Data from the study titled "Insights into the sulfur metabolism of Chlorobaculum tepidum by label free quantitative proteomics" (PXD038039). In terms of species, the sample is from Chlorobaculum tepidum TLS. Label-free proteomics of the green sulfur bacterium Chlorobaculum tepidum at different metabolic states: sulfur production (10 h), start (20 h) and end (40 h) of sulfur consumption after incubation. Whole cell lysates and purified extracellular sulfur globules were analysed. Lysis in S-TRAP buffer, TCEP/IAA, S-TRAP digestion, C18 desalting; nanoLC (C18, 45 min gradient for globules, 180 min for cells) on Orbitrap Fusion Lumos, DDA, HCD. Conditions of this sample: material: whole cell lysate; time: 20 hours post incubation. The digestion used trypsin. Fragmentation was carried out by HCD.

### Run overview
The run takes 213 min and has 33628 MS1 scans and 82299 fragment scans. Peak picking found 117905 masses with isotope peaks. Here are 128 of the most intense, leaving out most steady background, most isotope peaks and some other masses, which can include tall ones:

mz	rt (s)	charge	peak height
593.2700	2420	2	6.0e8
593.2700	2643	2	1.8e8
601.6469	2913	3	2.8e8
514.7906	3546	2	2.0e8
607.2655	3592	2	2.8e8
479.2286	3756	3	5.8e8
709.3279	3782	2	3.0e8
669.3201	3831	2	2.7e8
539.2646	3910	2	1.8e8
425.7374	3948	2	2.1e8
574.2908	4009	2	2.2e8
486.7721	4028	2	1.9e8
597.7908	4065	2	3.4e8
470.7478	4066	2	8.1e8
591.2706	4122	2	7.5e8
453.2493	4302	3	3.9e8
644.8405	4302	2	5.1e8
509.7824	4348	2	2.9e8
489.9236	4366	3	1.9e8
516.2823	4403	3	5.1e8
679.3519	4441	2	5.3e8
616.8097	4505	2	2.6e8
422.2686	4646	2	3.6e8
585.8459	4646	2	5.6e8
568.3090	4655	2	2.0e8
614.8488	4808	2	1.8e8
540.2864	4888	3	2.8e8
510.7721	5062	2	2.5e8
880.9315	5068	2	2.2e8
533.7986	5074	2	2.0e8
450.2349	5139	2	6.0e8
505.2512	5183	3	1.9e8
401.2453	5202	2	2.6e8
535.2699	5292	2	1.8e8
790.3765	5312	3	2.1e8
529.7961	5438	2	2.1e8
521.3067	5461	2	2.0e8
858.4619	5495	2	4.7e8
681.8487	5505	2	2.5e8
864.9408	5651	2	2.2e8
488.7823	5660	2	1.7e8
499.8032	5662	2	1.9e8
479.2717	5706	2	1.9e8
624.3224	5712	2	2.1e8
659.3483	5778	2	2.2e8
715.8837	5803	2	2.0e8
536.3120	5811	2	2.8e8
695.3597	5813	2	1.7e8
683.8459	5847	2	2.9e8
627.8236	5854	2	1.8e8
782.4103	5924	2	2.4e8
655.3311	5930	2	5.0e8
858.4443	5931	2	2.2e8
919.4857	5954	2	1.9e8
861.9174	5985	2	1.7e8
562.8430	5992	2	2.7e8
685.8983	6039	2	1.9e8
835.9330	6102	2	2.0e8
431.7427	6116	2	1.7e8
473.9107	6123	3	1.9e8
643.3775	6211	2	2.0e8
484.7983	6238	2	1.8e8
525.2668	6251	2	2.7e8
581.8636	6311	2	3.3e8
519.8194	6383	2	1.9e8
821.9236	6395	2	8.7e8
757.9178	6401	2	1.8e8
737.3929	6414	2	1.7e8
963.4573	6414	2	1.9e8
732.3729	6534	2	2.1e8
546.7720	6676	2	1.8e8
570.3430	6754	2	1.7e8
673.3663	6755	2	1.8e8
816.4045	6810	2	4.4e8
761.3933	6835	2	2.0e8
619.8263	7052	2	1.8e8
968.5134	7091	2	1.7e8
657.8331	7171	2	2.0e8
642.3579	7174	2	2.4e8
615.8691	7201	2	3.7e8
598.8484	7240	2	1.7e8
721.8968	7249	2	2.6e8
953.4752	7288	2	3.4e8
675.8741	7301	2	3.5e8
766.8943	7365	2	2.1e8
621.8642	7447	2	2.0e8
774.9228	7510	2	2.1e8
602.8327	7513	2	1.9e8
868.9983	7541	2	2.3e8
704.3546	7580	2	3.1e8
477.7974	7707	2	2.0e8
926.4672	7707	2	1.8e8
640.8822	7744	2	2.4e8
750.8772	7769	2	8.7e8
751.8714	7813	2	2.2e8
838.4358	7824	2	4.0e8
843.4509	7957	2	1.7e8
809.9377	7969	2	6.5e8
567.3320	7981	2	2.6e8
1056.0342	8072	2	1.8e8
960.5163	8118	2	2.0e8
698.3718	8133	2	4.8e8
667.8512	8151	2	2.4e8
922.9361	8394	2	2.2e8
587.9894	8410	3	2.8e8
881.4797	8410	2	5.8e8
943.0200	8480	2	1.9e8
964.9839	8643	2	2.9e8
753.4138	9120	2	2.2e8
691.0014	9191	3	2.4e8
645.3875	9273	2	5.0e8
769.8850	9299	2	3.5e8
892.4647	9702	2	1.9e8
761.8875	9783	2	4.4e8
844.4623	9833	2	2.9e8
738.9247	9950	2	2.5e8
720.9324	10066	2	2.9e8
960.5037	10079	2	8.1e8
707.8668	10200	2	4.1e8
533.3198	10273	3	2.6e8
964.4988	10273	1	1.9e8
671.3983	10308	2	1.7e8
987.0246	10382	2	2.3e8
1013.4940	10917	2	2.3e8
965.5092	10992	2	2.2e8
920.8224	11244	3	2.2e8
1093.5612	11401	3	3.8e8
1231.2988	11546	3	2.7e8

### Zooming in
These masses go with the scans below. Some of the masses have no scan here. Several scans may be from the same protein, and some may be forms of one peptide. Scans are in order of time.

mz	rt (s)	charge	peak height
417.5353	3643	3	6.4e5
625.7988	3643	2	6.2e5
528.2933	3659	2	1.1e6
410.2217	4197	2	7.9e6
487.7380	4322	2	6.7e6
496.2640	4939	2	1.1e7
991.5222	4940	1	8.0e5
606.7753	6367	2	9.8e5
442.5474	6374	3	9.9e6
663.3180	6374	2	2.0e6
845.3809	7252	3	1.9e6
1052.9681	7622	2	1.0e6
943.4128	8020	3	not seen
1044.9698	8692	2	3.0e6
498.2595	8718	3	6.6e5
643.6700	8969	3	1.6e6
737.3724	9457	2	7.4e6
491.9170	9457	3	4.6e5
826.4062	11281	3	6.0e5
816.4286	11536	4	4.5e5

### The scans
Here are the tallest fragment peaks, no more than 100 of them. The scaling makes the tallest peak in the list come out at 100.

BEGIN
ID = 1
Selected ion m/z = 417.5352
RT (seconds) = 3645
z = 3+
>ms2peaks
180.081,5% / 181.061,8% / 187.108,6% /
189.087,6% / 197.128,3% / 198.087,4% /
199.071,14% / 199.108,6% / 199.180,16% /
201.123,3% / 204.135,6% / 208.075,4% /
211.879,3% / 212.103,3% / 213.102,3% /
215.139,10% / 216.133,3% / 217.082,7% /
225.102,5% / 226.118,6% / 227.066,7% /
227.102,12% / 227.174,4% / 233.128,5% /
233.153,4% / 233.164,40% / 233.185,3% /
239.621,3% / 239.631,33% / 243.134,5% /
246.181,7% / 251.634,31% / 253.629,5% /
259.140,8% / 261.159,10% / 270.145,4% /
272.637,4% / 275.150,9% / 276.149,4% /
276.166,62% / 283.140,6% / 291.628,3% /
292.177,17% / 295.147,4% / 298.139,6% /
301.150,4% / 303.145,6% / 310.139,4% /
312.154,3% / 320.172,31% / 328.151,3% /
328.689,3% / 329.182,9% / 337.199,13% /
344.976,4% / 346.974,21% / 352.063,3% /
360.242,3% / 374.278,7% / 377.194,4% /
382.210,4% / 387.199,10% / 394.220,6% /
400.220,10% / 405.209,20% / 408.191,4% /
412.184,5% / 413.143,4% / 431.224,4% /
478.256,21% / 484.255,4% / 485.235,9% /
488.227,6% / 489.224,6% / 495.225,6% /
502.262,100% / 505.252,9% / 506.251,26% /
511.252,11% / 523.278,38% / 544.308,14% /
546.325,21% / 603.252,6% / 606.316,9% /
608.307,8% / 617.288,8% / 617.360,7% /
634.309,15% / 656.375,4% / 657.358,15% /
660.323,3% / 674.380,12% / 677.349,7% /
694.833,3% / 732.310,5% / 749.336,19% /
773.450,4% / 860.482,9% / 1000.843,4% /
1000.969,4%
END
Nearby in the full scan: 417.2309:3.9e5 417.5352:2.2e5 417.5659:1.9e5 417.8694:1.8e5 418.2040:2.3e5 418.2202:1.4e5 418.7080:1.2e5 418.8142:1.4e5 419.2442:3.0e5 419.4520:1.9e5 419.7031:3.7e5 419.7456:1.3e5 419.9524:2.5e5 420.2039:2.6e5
Peptide: RYWQDPETR, 0.99
Identified fragments: 276.166 y2, 405.209 y3, 502.262 y4, 251.634 y4^2, 617.288 y5, 320.172 b2, 506.251 b3, 253.629 b3^2, 634.309 b4, 749.336 b5, 259.140 y2-17, 387.199 y3-18, 484.255 y4-18, 485.235 y4-17, 303.145 b2-17, 489.224 b3-17, 732.310 b5-17, 292.177 a2, 478.256 a3, 606.316 a4, 199.108 int PE-28, 227.102 int PE, 310.139 int PET-18, 328.151 int PET
Probable co-eluting peptide: FIESVQGDKVK [z=3] - 246.181 y2, 261.159 b2, 374.278 y3, 546.325 y5, 674.380 y6, 773.450 y7, 860.482 y8

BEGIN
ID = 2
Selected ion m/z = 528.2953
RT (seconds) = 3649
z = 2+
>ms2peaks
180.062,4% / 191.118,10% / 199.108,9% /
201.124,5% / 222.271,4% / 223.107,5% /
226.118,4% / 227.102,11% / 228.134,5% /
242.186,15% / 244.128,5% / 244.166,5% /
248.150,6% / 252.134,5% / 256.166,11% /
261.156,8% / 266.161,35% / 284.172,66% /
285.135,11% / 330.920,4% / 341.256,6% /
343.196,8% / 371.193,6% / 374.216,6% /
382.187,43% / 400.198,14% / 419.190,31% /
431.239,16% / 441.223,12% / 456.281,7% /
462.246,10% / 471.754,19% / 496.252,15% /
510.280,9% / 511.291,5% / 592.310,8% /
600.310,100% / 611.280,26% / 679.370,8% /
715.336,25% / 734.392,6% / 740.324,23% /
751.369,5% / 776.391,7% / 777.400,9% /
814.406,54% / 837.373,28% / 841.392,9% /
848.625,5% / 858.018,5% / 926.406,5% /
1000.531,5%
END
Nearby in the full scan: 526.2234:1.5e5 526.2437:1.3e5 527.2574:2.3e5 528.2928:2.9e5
Peptide: IKVDPEAAGR, 0.99
Identified fragments: 374.216 y4, 252.134 y5^2, 600.310 y6, 715.336 y7, 814.406 y8, 471.754 y9^2, 242.186 b2, 341.256 b3, 456.281 b4, 343.196 int KVD

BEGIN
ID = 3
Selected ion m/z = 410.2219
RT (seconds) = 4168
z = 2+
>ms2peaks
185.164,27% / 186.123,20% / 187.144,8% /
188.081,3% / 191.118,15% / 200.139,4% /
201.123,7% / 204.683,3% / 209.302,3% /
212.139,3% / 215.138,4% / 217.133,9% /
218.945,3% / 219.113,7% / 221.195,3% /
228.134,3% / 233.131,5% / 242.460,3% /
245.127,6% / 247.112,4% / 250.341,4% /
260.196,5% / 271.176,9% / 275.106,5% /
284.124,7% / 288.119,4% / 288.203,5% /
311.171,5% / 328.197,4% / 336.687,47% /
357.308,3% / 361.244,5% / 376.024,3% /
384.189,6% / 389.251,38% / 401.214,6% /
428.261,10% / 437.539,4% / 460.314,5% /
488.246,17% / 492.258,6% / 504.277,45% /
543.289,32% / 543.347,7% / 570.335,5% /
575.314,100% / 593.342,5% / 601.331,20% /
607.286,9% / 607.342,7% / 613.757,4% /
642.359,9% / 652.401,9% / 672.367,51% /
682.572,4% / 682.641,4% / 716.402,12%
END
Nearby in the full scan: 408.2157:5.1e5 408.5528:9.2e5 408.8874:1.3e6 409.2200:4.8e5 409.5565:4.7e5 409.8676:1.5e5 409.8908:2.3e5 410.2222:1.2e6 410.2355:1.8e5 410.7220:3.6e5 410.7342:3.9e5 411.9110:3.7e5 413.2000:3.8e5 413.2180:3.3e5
Peptide: FPADTLR, 0.99
Identified fragments: 288.203 y2, 389.251 y3, 504.277 y4, 575.314 y5, 672.367 y6, 336.687 y6^2, 245.127 b2, 271.176 y2-17, 217.133 a2, 401.214 prec-18^2, 187.144 int TL-28, 215.138 int TL, 284.124 int PAD, 288.119 int ADT

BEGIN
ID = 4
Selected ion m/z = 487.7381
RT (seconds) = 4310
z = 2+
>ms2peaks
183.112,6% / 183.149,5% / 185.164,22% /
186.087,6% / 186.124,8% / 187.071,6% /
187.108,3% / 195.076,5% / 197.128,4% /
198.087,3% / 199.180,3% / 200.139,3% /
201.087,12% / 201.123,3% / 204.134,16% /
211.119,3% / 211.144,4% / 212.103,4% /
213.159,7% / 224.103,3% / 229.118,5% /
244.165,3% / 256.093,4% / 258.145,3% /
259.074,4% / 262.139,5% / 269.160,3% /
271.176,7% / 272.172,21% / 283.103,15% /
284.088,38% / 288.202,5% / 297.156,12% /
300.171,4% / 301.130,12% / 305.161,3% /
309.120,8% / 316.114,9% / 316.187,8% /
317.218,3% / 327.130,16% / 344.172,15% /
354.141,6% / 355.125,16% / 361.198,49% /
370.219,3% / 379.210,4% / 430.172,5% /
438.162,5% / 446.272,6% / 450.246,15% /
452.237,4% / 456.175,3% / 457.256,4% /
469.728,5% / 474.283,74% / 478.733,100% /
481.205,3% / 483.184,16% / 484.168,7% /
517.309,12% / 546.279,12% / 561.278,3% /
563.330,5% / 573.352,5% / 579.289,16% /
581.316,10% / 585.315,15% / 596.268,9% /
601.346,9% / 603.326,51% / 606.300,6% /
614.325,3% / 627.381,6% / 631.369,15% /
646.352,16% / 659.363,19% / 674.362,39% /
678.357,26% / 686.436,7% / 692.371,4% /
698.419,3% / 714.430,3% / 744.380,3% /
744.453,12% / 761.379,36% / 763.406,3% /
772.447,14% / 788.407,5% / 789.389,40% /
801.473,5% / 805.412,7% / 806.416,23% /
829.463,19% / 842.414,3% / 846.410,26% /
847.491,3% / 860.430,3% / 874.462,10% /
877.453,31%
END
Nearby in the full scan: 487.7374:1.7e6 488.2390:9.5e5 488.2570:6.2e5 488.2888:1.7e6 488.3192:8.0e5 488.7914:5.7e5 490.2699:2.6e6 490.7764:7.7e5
Peptide: QGDAELWR, 0.99
Identified fragments: 361.198 y2, 474.283 y3, 603.326 y4, 674.362 y5, 789.389 y6, 846.410 y7, 186.087 b2, 344.172 y2-17, 457.256 y3-17, 585.315 y4-18, 283.103 b3-18, 284.088 b3-17, 354.141 b4-18, 355.125 b4-17, 483.184 b5-18, 484.168 b5-17, 596.268 b6-18, 478.733 prec-18^2, 187.071 int DA, 201.087 int AE, 300.171 int LW, 316.114 int DAE
Probable co-eluting peptide: VLDEASALR [z=2] - 213.159 b2, 288.202 y2, 446.272 y4, 517.309 y5, 646.352 y6, 761.379 y7, 874.462 y8

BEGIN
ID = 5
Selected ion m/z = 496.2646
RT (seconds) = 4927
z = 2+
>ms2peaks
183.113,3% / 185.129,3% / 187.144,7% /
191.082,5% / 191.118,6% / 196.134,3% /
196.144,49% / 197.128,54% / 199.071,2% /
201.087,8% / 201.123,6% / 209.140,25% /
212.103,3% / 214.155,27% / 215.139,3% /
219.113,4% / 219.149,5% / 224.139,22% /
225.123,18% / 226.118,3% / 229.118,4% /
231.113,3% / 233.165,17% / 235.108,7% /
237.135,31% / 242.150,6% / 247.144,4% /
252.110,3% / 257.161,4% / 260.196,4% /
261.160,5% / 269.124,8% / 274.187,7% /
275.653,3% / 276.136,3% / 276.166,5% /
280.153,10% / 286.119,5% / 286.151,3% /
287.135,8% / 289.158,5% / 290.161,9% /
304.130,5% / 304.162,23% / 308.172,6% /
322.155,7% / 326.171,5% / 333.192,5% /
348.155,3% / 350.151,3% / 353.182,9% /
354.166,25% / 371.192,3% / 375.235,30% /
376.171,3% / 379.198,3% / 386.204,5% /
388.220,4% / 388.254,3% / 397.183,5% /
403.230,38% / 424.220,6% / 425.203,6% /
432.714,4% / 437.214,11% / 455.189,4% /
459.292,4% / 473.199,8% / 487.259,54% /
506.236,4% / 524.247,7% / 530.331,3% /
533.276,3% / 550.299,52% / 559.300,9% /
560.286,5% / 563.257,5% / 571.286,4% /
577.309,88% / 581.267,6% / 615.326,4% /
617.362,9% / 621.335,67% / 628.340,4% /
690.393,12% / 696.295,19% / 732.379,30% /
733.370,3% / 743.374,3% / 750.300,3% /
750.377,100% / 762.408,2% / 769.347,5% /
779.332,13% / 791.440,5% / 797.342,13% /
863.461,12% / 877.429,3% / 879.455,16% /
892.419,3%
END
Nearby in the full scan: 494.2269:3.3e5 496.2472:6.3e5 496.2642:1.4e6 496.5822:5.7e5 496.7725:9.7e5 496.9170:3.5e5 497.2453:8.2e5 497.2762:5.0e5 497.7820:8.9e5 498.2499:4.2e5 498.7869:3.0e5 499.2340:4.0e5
Peptide: QLEAFVER, 0.99
Identified fragments: 304.162 y2, 403.230 y3, 550.299 y4, 275.653 y4^2, 621.335 y5, 750.377 y6, 863.461 y7, 242.150 b2, 371.192 b3, 286.151 y2-18, 287.135 y2-17, 386.204 y3-17, 533.276 y4-17, 224.139 b2-18, 225.123 b2-17, 353.182 b3-18, 354.166 b3-17, 424.220 b4-18, 425.203 b4-17, 571.286 b5-18, 214.155 a2, 487.259 prec-18^2, 191.118 int AF-28, 201.087 int EA, 201.123 int VE-28, 219.113 int AF, 219.149 int FV-28, 229.118 int VE, 247.144 int FV, 348.155 int EAF
Probable co-eluting peptide: IFDSAAGAIK [z=2] - 260.196 y2, 261.160 b2, 388.254 y4, 459.292 y5, 530.331 y6, 617.362 y7, 879.455 y9

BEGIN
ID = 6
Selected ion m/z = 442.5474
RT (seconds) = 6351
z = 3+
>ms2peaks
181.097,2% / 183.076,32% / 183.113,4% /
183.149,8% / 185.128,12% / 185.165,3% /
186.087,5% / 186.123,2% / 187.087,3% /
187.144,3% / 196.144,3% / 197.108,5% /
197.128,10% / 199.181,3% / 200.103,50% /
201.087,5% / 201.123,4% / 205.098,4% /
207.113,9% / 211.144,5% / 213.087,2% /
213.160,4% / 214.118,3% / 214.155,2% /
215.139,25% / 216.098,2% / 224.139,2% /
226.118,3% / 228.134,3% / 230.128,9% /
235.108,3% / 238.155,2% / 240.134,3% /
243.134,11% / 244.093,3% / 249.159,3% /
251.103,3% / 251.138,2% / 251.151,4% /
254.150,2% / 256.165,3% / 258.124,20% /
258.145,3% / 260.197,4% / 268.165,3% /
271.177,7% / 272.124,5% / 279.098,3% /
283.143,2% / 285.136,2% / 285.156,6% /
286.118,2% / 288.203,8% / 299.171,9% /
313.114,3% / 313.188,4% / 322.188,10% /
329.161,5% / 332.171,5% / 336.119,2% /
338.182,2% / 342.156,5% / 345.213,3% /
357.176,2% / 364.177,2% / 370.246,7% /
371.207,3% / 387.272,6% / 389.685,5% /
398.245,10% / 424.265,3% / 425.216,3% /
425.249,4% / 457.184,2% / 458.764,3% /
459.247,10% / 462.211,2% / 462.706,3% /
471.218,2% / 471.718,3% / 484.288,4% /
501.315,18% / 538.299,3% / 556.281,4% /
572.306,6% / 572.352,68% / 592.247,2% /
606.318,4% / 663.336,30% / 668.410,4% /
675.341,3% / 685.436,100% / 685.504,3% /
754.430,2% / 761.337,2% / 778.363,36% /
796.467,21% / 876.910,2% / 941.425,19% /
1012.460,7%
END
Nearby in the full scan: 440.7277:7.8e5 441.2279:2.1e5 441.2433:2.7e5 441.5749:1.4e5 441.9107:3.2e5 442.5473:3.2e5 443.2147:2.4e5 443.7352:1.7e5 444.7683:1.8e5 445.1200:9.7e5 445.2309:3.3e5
Peptide: LEAAYDGFHFR, 0.99
Identified fragments: 322.188 y2, 459.247 y3, 230.128 y3^2, 606.318 y4, 663.336 y5, 332.171 y5^2, 778.363 y6, 389.685 y6^2, 941.425 y7, 471.218 y7^2, 1012.460 y8, 243.134 b2, 761.337 y6-17, 462.211 y7-18^2, 462.706 y7-17^2, 215.139 a2, 272.124 int EAA, 336.119 int YDG, 342.156 int GFH, 457.184 int DGFH

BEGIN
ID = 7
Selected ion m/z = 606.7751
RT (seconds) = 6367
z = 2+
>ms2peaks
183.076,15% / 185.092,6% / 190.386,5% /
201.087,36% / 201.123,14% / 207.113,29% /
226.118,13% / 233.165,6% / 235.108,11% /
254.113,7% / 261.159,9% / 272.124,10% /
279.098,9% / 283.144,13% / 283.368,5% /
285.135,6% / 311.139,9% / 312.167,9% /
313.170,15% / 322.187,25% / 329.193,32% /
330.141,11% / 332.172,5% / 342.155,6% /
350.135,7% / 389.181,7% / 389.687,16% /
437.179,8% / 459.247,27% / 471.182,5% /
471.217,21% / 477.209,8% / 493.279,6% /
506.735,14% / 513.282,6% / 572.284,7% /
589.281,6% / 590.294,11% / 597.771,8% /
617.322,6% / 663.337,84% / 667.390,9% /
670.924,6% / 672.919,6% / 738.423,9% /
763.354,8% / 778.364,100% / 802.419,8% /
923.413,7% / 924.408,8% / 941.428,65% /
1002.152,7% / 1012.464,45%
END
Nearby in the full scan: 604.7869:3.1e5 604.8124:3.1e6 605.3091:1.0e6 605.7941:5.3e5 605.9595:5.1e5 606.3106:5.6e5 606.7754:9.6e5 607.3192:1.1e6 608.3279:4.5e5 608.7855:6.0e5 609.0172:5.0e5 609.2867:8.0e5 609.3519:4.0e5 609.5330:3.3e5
Compared with scan 6, the neutral mass is about 113.08 Da lighter. Shared peaks include that scan's y3, y5, y5^2, y6, y6^2, y7, y7^2 and y8.
Peptide: EAAYDGFHFR, 0.99
Identified fragments: 322.187 y2, 459.247 y3, 663.337 y5, 332.172 y5^2, 778.364 y6, 389.687 y6^2, 941.428 y7, 471.217 y7^2, 1012.464 y8, 506.735 y8^2, 201.087 b2, 272.124 b3, 923.413 y7-18, 924.408 y7-17, 183.076 b2-18, 254.113 b3-18, 437.179 b8-18^2, 597.771 prec-18^2, 207.113 int AY-28, 235.108 int AY, 279.098 int YD, 285.135 int FH, 342.155 int GFH, 350.135 int AYD

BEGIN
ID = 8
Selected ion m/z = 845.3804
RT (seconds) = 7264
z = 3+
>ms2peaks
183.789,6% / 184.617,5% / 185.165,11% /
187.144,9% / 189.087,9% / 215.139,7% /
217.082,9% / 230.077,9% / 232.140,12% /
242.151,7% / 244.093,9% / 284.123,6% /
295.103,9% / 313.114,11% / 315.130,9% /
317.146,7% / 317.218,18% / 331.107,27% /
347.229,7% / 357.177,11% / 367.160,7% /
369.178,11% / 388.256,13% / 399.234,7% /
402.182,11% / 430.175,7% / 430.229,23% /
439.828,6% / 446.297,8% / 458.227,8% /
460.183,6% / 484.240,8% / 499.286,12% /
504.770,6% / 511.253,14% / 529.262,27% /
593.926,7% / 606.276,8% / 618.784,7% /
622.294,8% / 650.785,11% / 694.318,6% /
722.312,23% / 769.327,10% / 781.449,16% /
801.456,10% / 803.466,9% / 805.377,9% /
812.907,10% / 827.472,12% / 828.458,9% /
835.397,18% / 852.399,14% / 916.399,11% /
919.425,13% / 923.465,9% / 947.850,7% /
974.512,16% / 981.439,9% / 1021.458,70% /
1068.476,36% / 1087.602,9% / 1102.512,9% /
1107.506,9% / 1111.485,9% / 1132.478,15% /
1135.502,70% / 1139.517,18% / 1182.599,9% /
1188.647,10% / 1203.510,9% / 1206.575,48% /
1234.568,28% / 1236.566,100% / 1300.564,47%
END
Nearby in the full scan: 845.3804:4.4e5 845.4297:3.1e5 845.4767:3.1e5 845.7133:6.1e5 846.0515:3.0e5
Peptide: SEGRYELADNVPASEFM[Oxidation]NFEGR, 0.99
Identified fragments: 232.140 y2, 622.294 y5, 769.327 y6, 916.399 y7, 1132.478 y9, 1203.510 y10, 1300.564 y11, 650.785 y11^2, 217.082 b2, 722.312 b6, 835.397 b7, 1021.458 b9, 1135.502 b10, 1234.568 b11, 852.399 y7-64, 981.439 y8-64, 1068.476 y9-64, 1139.517 y10-64, 1236.566 y11-64, 618.784 y11-64^2, 189.087 a2, 694.318 a6, 1107.506 a10, 1206.575 a11

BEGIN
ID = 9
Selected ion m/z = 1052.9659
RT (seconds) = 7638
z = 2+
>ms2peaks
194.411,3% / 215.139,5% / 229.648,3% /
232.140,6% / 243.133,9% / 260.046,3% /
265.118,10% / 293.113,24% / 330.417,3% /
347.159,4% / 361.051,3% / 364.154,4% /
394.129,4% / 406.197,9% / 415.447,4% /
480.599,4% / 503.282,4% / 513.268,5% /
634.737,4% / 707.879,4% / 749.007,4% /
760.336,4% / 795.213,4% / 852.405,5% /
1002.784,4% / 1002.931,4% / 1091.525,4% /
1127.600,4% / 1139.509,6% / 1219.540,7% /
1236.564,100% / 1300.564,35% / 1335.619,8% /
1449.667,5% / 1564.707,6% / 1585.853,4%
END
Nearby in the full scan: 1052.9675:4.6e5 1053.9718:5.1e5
Against scan 8, this peptide measures about 429.20 Da lighter. Recurring here: scan 8's y2 and y11. Moved by the same mass: scan 8's b6 to 293.113 (b2 here), b7 to 406.197 (b3 here).
Peptide: YELADNVPASEFM[Oxidation]NFEGR, 0.60 or other, 0.40
Identified fragments: 232.140 y2, 1300.564 y11, 293.113 b2, 406.197 b3, 852.405 y7-64, 1139.509 y10-64, 1236.564 y11-64, 1449.667 y13-64, 1564.707 y14-64, 265.118 a2

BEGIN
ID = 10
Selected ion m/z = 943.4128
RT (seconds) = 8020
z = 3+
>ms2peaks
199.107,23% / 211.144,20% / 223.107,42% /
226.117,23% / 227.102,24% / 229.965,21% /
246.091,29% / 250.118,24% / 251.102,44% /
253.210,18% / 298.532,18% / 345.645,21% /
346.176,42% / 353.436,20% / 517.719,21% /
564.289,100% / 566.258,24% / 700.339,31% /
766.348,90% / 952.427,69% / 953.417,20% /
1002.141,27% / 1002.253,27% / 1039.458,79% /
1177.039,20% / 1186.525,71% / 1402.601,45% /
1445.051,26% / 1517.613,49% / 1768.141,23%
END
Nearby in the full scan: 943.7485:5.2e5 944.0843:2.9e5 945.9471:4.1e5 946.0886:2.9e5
Peptide: YSIAMNYPENKDTDFSWSDFQNR, 0.90
Identified fragments: 564.289 y4, 766.348 y6, 952.427 y7, 1039.458 y8, 1186.525 y9, 1402.601 y11, 251.102 b2, 566.258 b5, 346.176 b3-18, 223.107 a2, 199.107 int PE-28, 227.102 int PE, 246.091 int MN

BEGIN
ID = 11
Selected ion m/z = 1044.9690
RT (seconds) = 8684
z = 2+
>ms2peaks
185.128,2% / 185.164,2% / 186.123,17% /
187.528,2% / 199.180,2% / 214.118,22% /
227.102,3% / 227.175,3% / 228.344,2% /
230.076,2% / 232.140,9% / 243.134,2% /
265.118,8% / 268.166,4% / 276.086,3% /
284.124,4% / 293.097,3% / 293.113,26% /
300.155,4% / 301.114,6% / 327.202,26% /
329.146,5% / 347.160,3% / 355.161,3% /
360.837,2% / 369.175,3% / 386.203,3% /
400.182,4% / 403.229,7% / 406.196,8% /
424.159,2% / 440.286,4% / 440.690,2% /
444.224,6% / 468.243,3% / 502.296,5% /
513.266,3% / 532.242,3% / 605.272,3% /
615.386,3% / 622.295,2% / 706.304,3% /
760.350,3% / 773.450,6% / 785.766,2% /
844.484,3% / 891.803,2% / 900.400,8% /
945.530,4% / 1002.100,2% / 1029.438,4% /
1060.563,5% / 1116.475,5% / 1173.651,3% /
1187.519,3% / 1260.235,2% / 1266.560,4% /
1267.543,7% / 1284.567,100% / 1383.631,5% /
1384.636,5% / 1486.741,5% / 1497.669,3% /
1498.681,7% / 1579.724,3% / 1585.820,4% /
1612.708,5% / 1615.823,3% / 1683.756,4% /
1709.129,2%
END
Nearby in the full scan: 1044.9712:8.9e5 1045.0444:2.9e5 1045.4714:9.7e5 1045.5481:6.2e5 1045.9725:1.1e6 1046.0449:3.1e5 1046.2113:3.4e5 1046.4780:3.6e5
Peptide: YELADNVPASEFMNFEGR, 0.99
Identified fragments: 232.140 y2, 622.295 y5, 900.400 y7, 1029.438 y8, 1116.475 y9, 1187.519 y10, 1284.567 y11, 1383.631 y12, 1497.669 y13, 1612.708 y14, 1683.756 y15, 293.113 b2, 406.196 b3, 706.304 b6, 605.272 y5-17, 1266.560 y11-18, 1267.543 y11-17, 265.118 a2, 185.128 int LA, 186.123 int NV-28, 214.118 int NV, 230.076 int DN, 243.134 int EL, 268.166 int VPA, 300.155 int LAD, 301.114 int ADN, 329.146 int DNV, 400.182 int ADNV, 532.242 int PASEF, 1384.636 y12 M+1

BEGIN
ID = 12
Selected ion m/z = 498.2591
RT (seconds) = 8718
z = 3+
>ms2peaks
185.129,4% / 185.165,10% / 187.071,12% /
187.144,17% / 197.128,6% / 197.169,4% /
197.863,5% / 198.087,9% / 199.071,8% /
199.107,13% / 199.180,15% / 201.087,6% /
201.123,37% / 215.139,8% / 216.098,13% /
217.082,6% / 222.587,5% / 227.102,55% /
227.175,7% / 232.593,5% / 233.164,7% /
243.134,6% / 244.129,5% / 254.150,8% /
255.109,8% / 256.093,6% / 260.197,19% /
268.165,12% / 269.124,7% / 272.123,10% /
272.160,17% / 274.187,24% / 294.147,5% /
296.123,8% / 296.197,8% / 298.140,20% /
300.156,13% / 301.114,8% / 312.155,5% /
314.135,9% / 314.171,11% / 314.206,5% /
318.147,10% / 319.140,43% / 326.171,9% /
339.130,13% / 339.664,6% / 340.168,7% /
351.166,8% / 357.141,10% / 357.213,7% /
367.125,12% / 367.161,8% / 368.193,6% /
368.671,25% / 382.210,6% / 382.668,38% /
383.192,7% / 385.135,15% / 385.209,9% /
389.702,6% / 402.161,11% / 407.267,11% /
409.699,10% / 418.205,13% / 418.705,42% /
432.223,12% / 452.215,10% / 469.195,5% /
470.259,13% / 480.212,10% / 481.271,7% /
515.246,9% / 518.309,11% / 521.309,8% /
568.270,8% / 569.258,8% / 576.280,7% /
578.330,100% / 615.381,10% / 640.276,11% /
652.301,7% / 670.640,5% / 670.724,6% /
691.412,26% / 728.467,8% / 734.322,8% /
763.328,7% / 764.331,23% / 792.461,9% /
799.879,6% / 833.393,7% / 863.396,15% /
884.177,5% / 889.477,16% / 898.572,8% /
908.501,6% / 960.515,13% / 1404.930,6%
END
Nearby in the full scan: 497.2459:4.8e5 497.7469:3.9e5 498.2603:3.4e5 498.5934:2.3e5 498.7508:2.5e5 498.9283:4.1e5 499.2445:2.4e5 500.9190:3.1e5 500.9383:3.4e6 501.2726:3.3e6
Peptide: TNGELADTLGNFIK, 0.99
Identified fragments: 260.197 y2, 407.267 y3, 521.309 y4, 578.330 y5, 691.412 y6, 792.461 y7, 216.098 b2, 402.161 b4, 515.246 b5, 889.477 y8-18, 960.515 y9-18, 198.087 b2-18, 199.071 b2-17, 255.109 b3-18, 256.093 b3-17, 385.135 b4-17, 568.270 b6-18, 569.258 b6-17, 254.150 int TLG-18, 272.160 int TLG, 300.156 int GEL, 301.114 int NGE, 314.171 int ELA, 319.140 int GNF, 432.223 int LGNF

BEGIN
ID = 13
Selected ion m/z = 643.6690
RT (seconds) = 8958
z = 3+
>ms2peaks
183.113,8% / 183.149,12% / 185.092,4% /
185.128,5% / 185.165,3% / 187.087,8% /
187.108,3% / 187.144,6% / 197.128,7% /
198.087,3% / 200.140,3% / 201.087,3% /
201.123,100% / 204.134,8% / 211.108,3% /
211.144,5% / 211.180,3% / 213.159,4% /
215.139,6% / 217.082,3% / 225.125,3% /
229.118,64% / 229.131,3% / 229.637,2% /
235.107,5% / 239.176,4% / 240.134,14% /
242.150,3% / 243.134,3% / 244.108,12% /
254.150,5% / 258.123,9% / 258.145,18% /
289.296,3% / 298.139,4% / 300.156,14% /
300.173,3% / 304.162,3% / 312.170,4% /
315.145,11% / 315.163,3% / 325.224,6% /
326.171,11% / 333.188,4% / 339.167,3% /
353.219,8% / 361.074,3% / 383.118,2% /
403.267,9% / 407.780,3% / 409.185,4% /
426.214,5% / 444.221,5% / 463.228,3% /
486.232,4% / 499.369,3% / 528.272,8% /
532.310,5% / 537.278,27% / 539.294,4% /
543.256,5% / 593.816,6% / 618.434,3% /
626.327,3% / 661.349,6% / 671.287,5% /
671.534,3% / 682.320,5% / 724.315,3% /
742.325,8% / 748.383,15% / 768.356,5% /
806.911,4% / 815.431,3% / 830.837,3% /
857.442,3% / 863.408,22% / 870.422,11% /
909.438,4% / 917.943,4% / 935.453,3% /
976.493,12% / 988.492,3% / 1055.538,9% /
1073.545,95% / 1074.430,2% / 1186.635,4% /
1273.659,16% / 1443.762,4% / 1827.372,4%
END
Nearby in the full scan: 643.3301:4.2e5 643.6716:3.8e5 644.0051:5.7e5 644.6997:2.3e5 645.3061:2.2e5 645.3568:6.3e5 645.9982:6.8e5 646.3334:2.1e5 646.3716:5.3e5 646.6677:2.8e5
Peptide: DLAWGISLPLDSEEAKGK, 0.99
Identified fragments: 204.134 y2, 403.267 y4, 532.310 y5, 661.349 y6, 748.383 y7, 863.408 y8, 976.493 y9, 1073.545 y10, 537.278 y10^2, 1186.635 y11, 593.816 y11^2, 1273.659 y12, 1443.762 y14, 815.431 y15^2, 229.118 b2, 300.156 b3, 486.232 b4, 543.256 b5, 187.108 y2-17, 258.145 y5-17^2, 1055.538 y10-18, 528.272 y10-18^2, 806.911 y15-17^2, 211.108 b2-18, 201.123 a2, 183.149 int LP-28, 185.128 int LA, 200.140 int AK, 201.087 int EA, 211.144 int LP, 217.082 int SE, 244.108 int WG, 258.123 int AW, 315.145 int AWG, 326.171 int PLD, 444.221 int WGIS, 671.287 int PLDSEE

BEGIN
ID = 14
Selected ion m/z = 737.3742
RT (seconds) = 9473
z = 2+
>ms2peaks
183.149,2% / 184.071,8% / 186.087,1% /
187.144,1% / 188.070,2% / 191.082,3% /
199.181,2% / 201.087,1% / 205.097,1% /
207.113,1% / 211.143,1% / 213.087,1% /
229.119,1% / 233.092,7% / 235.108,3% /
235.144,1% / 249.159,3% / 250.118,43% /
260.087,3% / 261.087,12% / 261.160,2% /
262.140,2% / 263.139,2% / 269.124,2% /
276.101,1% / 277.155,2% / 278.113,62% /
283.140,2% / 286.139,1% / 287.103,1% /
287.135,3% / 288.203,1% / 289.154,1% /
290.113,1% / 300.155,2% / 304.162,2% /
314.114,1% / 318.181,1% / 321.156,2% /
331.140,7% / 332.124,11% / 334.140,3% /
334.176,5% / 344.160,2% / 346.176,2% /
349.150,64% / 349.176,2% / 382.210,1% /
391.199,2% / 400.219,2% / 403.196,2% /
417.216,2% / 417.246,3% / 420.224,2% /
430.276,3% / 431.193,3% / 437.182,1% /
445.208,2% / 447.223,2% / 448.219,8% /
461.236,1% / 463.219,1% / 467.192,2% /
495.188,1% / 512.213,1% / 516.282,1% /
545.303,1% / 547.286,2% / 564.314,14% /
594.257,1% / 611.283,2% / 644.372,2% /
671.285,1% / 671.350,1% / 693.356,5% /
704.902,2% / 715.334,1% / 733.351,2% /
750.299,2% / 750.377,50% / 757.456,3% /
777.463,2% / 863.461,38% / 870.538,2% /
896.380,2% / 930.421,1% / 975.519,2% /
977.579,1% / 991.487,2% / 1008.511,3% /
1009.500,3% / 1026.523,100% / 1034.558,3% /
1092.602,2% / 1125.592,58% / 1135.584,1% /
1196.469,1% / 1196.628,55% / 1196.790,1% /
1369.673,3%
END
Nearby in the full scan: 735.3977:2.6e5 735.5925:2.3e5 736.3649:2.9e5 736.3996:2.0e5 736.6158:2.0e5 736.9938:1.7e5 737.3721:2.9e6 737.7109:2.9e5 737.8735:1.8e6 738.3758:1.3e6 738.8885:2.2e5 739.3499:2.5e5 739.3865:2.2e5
Peptide: NYAVYLGEFLER, 0.99
Identified fragments: 304.162 y2, 417.246 y3, 564.314 y4, 693.356 y5, 750.377 y6, 863.461 y7, 1026.523 y8, 1125.592 y9, 1196.628 y10, 278.113 b2, 349.150 b3, 448.219 b4, 611.283 b5, 287.135 y2-17, 400.219 y3-17, 547.286 y4-17, 733.351 y6-17, 1008.511 y8-18, 1009.500 y8-17, 671.350 y11-18^2, 261.087 b2-17, 331.140 b3-18, 332.124 b3-17, 431.193 b4-17, 594.257 b5-17, 250.118 a2, 321.156 a3, 420.224 a4, 207.113 int YA-28, 235.108 int YA, 235.144 int VY-28, 249.159 int YL-28, 261.160 int FL, 263.139 int VY, 277.155 int YL, 300.155 int LGE, 334.140 int GEF, 334.176 int YAV, 447.223 int LGEF, 463.219 int YLGE

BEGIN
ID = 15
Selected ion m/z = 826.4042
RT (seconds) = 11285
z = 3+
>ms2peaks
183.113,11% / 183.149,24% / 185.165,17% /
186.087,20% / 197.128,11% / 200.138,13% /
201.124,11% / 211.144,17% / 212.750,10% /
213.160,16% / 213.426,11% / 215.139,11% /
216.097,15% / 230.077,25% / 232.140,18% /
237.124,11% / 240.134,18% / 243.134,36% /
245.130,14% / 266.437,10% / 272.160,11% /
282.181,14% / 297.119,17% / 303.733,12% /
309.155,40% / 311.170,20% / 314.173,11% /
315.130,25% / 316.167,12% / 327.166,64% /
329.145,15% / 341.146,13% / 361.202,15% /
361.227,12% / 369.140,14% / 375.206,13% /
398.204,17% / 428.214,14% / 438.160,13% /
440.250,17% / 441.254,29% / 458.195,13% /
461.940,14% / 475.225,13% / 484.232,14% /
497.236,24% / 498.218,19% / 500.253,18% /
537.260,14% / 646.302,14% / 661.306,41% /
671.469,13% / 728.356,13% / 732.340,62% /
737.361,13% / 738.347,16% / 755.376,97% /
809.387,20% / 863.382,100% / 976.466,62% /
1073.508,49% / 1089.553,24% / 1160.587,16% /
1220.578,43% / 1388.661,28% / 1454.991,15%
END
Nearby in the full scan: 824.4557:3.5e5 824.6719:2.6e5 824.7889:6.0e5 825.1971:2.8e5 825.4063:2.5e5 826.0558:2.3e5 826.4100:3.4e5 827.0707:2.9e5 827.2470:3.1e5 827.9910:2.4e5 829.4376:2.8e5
Peptide: DNVVFHTLM[Oxidation]FPAILMAWNEGR, 0.90
Identified fragments: 232.140 y2, 475.225 y4, 661.306 y5, 732.340 y6, 863.382 y7, 976.466 y8, 1089.553 y9, 1160.587 y10, 230.077 b2, 329.145 b3, 428.214 b4, 1073.508 b9, 537.260 b9^2, 1220.578 b10, 1388.661 b12, 458.195 y4-17, 282.181 int PAI, 316.167 int FPA

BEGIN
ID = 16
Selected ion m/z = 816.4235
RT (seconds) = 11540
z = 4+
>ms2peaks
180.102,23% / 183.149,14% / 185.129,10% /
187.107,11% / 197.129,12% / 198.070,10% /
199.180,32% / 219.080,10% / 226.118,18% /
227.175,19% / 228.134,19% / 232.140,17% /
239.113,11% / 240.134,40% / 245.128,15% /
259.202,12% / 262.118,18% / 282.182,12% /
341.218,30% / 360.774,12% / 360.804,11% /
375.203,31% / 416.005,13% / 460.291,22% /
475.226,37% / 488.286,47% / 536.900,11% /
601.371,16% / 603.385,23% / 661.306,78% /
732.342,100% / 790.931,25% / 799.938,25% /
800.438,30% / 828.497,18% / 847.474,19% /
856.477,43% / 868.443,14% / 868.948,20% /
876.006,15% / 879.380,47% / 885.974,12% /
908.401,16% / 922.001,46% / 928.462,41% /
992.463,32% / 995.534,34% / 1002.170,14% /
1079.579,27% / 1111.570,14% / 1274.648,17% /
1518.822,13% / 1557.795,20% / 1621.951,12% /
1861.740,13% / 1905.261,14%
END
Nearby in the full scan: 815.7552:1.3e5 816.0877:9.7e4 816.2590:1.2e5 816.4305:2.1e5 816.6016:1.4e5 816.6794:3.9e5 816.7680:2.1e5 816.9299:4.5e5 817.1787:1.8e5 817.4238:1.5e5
Compared with scan 15, this peptide measures about 785.47 Da heavier. Recurring here: scan 15's y2, y4, y5 and y6.
Peptide: IINFIGKDNVVFHTLMFPAILM[Oxidation]AWNEGR, 0.90
Identified fragments: 232.140 y2, 475.226 y4, 661.306 y5, 732.342 y6, 879.380 y7, 992.463 y8, 227.175 b2, 341.218 b3, 488.286 b4, 601.371 b5, 799.938 b14^2, 856.477 b15^2, 922.001 b16^2, 995.534 b17^2, 1079.579 b19^2, 928.462 y8-64, 790.931 b14-18^2, 847.474 b15-18^2, 199.180 a2, 460.291 a4, 185.129 int AI, 219.080 int M[Oxidation]A, 228.134 int IN, 239.113 int HT, 245.128 int FP, 262.118 int NF, 282.182 int PAI, 375.203 int INF, 800.438 b14^2 M+1

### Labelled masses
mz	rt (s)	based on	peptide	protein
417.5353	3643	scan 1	RYWQDPETR	metG
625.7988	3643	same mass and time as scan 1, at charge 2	RYWQDPETR	metG
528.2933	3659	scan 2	IKVDPEAAGR	metG
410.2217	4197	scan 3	FPADTLR	metG
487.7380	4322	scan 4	QGDAELWR	metG
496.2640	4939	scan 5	QLEAFVER	metG
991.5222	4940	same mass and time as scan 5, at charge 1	QLEAFVER	metG
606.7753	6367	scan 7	EAAYDGFHFR	metG
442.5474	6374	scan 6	LEAAYDGFHFR	metG
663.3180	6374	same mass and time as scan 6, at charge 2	LEAAYDGFHFR	metG
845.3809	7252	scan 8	SEGRYELADNVPASEFM[Oxidation]NFEGR	metG
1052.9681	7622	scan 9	YELADNVPASEFM[Oxidation]NFEGR (uncertain)	metG, if the peptide is right
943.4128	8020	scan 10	YSIAMNYPENKDTDFSWSDFQNR	metG
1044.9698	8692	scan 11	YELADNVPASEFMNFEGR	metG
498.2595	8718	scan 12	TNGELADTLGNFIK	metG
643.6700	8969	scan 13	DLAWGISLPLDSEEAKGK	metG
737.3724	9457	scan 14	NYAVYLGEFLER	metG
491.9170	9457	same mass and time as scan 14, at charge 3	NYAVYLGEFLER	metG
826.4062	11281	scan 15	DNVVFHTLM[Oxidation]FPAILMAWNEGR	metG
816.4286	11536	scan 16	IINFIGKDNVVFHTLMFPAILM[Oxidation]AWNEGR	metG

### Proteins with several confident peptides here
- Scans 1, 2, 3, 4, 5, 6, 7, 8, 10, 11, 12, 13, 14, 15 and 16: 15 peptides of Methionine--tRNA ligase (metG, P59077). These scans cover residues 202-209, 238-255, 278-344, 351-406, 443-453 and 479-488 of its 703 residues. Scan 9 may belong here too.